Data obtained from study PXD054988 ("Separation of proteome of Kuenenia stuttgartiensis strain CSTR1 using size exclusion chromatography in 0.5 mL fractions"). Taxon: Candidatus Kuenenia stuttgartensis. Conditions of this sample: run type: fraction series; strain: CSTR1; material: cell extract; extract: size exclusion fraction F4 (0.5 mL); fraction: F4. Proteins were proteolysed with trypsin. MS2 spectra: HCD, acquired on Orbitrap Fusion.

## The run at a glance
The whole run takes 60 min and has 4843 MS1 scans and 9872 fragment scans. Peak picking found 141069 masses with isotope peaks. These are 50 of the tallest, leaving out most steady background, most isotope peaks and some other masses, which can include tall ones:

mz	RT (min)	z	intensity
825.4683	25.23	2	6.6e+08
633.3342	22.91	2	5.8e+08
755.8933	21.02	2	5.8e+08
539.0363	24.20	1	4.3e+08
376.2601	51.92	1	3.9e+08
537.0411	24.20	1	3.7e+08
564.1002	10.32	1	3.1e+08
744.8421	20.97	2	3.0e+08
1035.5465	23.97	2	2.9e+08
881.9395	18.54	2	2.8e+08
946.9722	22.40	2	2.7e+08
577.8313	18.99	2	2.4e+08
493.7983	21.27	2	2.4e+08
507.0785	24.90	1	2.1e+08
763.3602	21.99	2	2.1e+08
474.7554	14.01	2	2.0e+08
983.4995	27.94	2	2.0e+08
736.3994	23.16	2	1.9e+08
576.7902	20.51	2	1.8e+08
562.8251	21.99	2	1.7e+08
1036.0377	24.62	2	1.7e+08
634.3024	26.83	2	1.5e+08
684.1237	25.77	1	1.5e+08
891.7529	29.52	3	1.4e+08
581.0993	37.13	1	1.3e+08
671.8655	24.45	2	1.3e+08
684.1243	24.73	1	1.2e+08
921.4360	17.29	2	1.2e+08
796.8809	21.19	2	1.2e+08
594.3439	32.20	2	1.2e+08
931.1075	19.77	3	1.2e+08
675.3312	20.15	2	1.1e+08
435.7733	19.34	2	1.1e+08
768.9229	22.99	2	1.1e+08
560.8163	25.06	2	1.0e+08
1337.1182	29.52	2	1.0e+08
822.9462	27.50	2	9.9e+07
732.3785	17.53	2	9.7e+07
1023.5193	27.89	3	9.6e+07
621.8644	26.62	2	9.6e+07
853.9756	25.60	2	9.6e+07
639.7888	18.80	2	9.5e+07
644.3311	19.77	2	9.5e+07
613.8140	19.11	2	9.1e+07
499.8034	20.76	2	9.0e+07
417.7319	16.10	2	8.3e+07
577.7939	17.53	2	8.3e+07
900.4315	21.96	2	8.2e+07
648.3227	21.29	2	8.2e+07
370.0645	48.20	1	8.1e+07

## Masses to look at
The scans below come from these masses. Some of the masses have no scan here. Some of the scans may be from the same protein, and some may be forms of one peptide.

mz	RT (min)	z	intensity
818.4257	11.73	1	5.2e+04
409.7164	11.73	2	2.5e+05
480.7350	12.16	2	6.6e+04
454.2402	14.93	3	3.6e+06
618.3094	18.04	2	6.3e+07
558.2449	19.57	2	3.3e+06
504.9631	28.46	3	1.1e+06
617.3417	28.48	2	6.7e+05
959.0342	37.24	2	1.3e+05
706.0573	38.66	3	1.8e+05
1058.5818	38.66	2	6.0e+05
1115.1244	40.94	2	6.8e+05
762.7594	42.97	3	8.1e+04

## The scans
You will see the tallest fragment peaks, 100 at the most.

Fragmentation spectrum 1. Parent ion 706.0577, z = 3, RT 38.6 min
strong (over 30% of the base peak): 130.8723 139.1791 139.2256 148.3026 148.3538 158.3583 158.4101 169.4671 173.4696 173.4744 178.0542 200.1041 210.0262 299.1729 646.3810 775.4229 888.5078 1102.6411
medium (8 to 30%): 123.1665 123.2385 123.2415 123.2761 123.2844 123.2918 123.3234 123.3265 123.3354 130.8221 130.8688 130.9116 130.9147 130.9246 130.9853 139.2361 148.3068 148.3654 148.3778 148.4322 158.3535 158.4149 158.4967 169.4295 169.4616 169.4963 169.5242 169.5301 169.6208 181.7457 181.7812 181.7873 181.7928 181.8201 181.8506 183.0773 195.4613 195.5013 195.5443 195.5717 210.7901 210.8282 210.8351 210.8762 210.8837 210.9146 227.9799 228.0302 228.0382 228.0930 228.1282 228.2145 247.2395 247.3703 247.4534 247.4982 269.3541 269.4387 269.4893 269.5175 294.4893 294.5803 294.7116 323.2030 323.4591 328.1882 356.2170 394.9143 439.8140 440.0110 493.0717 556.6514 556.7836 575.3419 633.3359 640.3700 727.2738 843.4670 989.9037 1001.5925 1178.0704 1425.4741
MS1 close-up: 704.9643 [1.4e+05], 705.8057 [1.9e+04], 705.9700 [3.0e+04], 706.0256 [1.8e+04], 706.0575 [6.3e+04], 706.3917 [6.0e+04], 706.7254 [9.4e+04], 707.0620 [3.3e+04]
Ion assignments: 888.5078 (y8) | 200.1041 (b2) | 775.4229 (y7) | 646.3810 (y6) | 299.1729 (b3) | 1102.6411 (y10) | 1001.5925 (y9) | 183.0773 (b2-17) | 575.3419 (y5) | 640.3700 (b6)
Call: AQVLDIVSGMTLLEASELVK
Confidence: 90%
Lower-ranked matches: n/a
From: Large ribosomal subunit protein bL12 (rplL, Q1Q129, Kuenenia stuttgartiensis)

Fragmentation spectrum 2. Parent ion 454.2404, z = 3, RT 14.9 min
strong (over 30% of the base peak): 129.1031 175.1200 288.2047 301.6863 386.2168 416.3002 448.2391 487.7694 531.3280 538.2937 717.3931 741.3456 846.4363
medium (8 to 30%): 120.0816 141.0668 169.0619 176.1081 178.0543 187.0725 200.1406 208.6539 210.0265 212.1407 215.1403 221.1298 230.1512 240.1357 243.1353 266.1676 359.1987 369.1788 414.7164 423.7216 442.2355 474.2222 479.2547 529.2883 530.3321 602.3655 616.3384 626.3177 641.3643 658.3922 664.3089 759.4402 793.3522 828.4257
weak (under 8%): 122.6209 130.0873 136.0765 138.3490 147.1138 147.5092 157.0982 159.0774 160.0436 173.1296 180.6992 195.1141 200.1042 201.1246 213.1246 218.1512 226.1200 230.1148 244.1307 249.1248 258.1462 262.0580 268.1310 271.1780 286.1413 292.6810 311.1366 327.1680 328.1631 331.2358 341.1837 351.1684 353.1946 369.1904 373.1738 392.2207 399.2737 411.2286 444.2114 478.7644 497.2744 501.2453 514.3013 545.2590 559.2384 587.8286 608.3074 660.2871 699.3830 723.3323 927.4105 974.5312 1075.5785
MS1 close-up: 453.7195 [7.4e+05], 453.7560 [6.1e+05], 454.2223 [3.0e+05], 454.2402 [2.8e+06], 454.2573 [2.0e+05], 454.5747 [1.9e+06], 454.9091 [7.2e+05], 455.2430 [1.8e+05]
Ion assignments: 129.1031 (int. GV-28) | 846.4363 (y7) | 416.3002 (y3) | 531.3280 (y4) | 538.2937 (y9^2+) | 288.2047 (y2) | 448.2391 (prec-18^3+) | 487.7694 (y8^2+) | 717.3931 (y6) | 175.1200 (y1) | 301.6863 (y5^2+) | 741.3456 (b7-18) | 602.3655 (y5) | 230.1512 (int. TK) | 414.7164 (y7-18^2+) | 359.1987 (y6^2+) | 169.0619 (b2-18) | 187.0725 (b2) | 369.1788 (b4-18) | 200.1406 (y3-17^2+) | 266.1676 (y4^2+) | 828.4257 (y7-18) | 474.2222 (int. TKED) | 208.6539 (y3^2+) | 626.3177 (b6-18) | 423.7216 (y7^2+) | 616.3384 (y11^2+) | 529.2883 (y9-18^2+) | 212.1407 (int. TK-18) | 479.2547 (y8-17^2+) | 159.0774 (a2) | 373.1738 (int. KED) | 268.1310 (b3-18) | 974.5312 (y8) | 292.6810 (y5-18^2+) | 411.2286 (y11^3+) | 514.3013 (y4-17) | 478.7644 (y8-18^2+) | 258.1462 (b5^2+) | 173.1296 (int. VT-28) | 201.1246 (int. VT) | 587.8286 (y10^2+) | 399.2737 (y3-17) | 497.2744 (b5-18) | 157.0982 (int. GV) | 927.4105 (b9-18) | 271.1780 (y2-17) | 1075.5785 (y9) | 699.3830 (y6-18) | 286.1413 (b3) | 444.2114 (int. KEDA) | 392.2207 (y10^3+) | 244.1307 (int. DK)
Call: EGVTKEDADKIR
Confidence: 99%
Lower-ranked matches: n/a
From: Large ribosomal subunit protein bL12 (rplL, Q1Q129, Kuenenia stuttgartiensis)

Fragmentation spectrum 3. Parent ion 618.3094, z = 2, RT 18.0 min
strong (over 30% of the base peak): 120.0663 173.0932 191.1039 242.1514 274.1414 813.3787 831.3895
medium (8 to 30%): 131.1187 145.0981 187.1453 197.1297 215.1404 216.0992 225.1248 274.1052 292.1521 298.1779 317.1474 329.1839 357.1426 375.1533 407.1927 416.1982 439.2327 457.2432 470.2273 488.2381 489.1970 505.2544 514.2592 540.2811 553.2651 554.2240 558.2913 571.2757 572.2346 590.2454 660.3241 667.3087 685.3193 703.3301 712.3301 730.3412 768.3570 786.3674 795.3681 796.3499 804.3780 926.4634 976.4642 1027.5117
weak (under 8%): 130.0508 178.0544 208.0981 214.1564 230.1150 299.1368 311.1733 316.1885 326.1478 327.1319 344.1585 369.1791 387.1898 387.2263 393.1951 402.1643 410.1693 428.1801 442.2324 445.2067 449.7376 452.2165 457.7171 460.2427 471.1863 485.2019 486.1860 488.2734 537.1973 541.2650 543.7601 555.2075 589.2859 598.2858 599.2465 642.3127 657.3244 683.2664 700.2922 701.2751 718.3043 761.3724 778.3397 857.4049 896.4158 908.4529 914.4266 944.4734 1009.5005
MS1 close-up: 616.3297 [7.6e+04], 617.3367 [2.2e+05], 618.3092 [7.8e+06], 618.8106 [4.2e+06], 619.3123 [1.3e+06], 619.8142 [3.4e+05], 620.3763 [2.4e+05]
Ion assignments: none
Call: unknown

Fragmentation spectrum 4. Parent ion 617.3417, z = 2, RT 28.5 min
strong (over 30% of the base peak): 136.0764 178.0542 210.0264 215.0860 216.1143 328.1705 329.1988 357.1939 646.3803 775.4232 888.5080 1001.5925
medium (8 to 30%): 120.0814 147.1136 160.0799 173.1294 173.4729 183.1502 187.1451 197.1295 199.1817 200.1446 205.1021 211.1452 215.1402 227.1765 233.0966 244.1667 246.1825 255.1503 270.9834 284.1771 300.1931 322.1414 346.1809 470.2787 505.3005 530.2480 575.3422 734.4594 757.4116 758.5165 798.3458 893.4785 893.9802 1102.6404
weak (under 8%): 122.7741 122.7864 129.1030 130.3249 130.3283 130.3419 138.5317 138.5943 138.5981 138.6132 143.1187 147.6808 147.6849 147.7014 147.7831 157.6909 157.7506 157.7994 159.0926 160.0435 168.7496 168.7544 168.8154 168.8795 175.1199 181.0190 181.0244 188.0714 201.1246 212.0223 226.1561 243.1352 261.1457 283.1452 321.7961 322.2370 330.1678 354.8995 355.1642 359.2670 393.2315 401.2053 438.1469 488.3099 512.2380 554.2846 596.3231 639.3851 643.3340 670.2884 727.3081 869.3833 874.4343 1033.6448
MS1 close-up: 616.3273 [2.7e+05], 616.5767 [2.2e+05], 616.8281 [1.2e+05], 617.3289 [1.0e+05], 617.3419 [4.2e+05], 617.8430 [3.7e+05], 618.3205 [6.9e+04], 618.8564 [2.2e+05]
Compared with scan 1, the neutral mass is about 882.48 Da lighter. Recurring here: scan 1's y5, y6, y7, y8, y9 and y10.
Ion assignments: 775.4232 (y7) | 888.5080 (y8) | 328.1705 (b3-18) | 1001.5925 (y9) | 215.0860 (b2-18) | 646.3803 (y6) | 233.0966 (b2) | 205.1021 (a2) | 1102.6404 (y10) | 575.3422 (y5) | 346.1809 (b3) | 147.1136 (y1) | 757.4116 (y7-18) | 246.1825 (y2) | 129.1030 (y1-18) | 359.2670 (y3) | 401.2053 (int. LEAS) | 488.3099 (y4) | 330.1678 (int. SEL)
Call: MTLLEASELVK
Confidence: 99%
Lower-ranked matches: n/a
From: Large ribosomal subunit protein bL12 (rplL, Q1Q129, Kuenenia stuttgartiensis)

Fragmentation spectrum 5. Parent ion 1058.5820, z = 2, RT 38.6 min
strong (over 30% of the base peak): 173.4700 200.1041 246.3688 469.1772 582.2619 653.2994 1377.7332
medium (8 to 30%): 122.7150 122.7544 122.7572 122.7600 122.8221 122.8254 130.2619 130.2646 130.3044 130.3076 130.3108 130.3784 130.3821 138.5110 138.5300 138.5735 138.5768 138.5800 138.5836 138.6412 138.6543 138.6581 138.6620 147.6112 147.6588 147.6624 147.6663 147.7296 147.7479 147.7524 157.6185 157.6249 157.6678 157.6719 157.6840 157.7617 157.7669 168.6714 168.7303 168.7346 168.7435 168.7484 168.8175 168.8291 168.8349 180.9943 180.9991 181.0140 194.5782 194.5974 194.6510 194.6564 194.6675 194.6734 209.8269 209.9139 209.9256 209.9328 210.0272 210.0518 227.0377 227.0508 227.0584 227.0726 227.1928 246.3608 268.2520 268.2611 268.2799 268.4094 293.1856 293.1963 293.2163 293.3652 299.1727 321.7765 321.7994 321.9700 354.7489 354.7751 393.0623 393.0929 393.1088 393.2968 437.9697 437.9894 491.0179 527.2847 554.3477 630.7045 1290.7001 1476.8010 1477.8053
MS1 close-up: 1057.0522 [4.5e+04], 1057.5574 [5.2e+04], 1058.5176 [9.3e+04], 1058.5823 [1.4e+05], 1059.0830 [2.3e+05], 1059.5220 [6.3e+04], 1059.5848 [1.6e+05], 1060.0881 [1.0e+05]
Ion assignments: 200.1041 (b2) | 1377.7332 (y13) | 299.1727 (b3) | 1477.8053 (y14 M+1) | 1290.7001 (y12) | 1476.8010 (y14) | 527.2847 (b5)
Call: AQVLDIVSGMTLLEASELVK
Confidence: 70%
Lower-ranked matches: none of these (30%)
From: Large ribosomal subunit protein bL12 (rplL, Q1Q129, Kuenenia stuttgartiensis), if the peptide is right

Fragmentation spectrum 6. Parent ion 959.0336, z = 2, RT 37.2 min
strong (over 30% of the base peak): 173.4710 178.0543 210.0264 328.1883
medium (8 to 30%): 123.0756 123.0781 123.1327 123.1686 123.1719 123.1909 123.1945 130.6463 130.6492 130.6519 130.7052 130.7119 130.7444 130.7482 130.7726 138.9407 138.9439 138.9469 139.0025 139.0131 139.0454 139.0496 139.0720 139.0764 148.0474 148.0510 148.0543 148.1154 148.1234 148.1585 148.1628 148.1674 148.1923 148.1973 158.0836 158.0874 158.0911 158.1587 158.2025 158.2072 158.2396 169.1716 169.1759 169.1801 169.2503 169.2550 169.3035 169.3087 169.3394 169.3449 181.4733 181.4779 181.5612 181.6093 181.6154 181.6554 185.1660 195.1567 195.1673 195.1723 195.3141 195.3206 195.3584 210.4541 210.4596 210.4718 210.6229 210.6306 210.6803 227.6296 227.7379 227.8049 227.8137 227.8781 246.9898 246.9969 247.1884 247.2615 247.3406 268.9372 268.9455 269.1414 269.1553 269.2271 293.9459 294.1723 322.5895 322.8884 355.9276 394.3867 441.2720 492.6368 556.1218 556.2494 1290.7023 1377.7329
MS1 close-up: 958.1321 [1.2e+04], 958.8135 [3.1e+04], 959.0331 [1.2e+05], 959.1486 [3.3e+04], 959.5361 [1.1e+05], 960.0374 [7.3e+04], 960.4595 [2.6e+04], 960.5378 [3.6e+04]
Ion assignments: 328.1883 (b3) | 1377.7329 (y13) | 441.2720 (b4) | 1290.7023 (y12) | 185.1660 (a2)
Call: VLDIVSGMTLLEASELVK
Confidence: 60%
Lower-ranked matches: none of these (40%)
From: Large ribosomal subunit protein bL12 (rplL, Q1Q129, Kuenenia stuttgartiensis), if the peptide is right

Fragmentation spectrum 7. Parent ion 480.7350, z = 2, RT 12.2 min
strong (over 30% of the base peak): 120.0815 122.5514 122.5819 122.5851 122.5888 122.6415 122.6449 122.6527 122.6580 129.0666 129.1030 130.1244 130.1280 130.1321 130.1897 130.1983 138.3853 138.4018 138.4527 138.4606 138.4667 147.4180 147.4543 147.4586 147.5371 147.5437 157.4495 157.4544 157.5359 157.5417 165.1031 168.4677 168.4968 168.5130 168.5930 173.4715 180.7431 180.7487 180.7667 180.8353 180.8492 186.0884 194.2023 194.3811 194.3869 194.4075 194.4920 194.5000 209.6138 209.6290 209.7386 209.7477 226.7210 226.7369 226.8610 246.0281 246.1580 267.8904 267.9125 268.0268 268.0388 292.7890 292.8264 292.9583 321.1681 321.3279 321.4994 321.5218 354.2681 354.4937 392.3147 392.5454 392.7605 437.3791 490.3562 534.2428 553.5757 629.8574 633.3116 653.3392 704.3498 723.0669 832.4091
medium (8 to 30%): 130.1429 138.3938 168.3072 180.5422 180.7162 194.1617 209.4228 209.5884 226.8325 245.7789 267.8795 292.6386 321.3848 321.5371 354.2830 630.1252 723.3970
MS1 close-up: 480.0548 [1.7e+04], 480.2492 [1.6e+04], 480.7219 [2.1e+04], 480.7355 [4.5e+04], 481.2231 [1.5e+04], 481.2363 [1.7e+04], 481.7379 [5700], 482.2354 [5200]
Ion assignments: 704.3498 (y6) | 832.4091 (y8) | 129.1030 (y1-18) | 633.3116 (y5) | 534.2428 (y4) | 186.0884 (b3) | 129.0666 (b2)
Call: GAGAAVEEEK
Confidence: 65%
Lower-ranked matches: none of these (35%)
From: Large ribosomal subunit protein bL12 (rplL, Q1Q129, Kuenenia stuttgartiensis), if the peptide is right

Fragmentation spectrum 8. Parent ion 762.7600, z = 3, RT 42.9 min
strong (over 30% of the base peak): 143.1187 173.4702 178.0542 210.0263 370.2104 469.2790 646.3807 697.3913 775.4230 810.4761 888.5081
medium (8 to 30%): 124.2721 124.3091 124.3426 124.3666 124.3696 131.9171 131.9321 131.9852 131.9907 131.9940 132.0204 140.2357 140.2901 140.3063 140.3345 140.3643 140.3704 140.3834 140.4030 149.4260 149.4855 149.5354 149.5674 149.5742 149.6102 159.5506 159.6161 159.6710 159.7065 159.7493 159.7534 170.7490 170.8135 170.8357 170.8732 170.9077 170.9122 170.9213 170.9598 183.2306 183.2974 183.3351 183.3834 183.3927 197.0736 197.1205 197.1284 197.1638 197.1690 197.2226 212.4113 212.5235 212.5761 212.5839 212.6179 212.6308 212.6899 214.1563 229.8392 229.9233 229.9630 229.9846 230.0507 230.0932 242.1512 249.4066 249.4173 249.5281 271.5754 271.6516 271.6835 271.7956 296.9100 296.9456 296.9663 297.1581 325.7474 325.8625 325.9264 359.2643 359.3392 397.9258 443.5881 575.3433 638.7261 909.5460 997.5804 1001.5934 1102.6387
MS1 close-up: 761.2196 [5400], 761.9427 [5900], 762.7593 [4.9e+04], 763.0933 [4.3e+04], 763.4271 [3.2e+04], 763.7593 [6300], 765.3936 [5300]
Relative to scan 1, this peptide measures about 170.11 Da heavier. The peaks in common include scan 1's y5, y6, y7, y8, y9 and y10. Moved by the same mass: that scan's b2 to 370.2104 (b3 here), b3 to 469.2790 (b4 here), b6 to 810.4761 (b7 here).
Ion assignments: 697.3913 (b6) | 888.5081 (y8) | 775.4230 (y7) | 469.2790 (b4) | 810.4761 (b7) | 143.1187 (a1) | 370.2104 (b3) | 646.3807 (y6) | 214.1563 (a2) | 1001.5934 (y9) | 359.2643 (y3) | 1102.6387 (y10) | 909.5460 (b8) | 575.3433 (y5) | 242.1512 (b2)
Call: [Carbamidomethyl]-IAQVLDIVSGMTLLEASELVK
Confidence: 75%
Lower-ranked matches: none of these (25%)
From: Large ribosomal subunit protein bL12 (rplL, Q1Q129, Kuenenia stuttgartiensis), if the peptide is right

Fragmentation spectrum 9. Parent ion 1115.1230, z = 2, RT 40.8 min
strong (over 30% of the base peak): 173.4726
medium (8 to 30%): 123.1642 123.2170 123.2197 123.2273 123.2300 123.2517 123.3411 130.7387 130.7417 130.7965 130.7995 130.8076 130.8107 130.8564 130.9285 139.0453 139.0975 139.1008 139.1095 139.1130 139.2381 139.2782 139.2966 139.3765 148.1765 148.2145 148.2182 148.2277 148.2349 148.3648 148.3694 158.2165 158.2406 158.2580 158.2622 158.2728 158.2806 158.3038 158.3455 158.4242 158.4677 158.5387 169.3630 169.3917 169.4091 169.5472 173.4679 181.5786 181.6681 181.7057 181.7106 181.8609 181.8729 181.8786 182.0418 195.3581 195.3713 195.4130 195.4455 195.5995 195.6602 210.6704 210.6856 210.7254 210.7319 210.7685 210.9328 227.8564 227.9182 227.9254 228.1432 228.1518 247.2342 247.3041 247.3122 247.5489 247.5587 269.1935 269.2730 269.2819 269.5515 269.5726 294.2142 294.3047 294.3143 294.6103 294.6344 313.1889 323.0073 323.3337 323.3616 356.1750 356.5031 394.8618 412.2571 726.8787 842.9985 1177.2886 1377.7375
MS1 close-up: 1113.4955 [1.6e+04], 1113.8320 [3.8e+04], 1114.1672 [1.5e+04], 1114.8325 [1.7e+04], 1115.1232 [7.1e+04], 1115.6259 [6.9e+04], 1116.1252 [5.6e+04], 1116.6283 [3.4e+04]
Ion assignments: 313.1889 (b3) | 412.2571 (b4) | 1377.7375 (y13)
Call: IAQVLDIVSGMTLLEASELVK
Confidence: 60%
Lower-ranked matches: none of these (40%)
From: Large ribosomal subunit protein bL12 (rplL, Q1Q129, Kuenenia stuttgartiensis), if the peptide is right

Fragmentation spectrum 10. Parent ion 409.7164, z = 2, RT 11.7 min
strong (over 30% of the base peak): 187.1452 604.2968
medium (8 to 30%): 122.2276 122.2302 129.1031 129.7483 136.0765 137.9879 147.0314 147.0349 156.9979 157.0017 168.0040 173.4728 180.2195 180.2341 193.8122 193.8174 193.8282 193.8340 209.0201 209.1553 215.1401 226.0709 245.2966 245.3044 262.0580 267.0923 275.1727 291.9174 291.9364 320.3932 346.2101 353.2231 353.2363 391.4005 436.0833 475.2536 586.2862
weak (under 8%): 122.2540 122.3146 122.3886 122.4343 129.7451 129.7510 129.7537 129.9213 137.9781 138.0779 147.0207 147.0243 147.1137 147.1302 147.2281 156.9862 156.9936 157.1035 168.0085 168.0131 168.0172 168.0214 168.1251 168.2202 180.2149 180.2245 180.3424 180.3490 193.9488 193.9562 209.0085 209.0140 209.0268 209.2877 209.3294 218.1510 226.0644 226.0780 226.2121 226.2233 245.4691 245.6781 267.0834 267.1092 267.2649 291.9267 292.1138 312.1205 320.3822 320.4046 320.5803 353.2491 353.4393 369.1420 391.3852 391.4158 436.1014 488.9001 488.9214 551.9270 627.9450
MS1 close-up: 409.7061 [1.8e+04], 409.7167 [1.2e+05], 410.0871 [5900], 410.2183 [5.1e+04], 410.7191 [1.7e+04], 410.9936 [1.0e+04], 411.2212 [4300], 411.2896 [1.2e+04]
Ion assignments: 187.1452 (a2) | 604.2968 (y6) | 346.2101 (y4) | 275.1727 (y3) | 475.2536 (y5) | 215.1401 (b2) | 586.2862 (y6-18) | 129.1031 (y1-18) | 147.1137 (y1) | 218.1510 (y2)
Call: TLEEAGAK
Confidence: 99%
Lower-ranked matches: n/a
From: Large ribosomal subunit protein bL12 (rplL, Q1Q129, Kuenenia stuttgartiensis)

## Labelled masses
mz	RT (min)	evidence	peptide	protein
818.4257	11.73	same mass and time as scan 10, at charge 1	TLEEAGAK	rplL
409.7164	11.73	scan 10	TLEEAGAK	rplL
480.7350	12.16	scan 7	GAGAAVEEEK (uncertain)	rplL, if the peptide is right
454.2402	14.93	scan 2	EGVTKEDADKIR	rplL
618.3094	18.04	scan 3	unknown	-
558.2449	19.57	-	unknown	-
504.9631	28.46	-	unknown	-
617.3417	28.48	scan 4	MTLLEASELVK	rplL
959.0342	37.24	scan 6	VLDIVSGMTLLEASELVK (uncertain)	rplL, if the peptide is right
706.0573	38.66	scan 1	AQVLDIVSGMTLLEASELVK	rplL
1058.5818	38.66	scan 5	AQVLDIVSGMTLLEASELVK (uncertain)	rplL, if the peptide is right
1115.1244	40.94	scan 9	IAQVLDIVSGMTLLEASELVK (uncertain)	rplL, if the peptide is right
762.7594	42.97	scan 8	[Carbamidomethyl]-IAQVLDIVSGMTLLEASELVK (uncertain)	rplL, if the peptide is right

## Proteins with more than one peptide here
- Scans 1, 2, 4 and 10: 4 peptides of Large ribosomal subunit protein bL12 (rplL, Q1Q129, Kuenenia stuttgartiensis). These scans cover residues 17-36, 114-125 and 127-134 of its 138 residues. Scans 5, 6, 7, 8 and 9 may belong here too.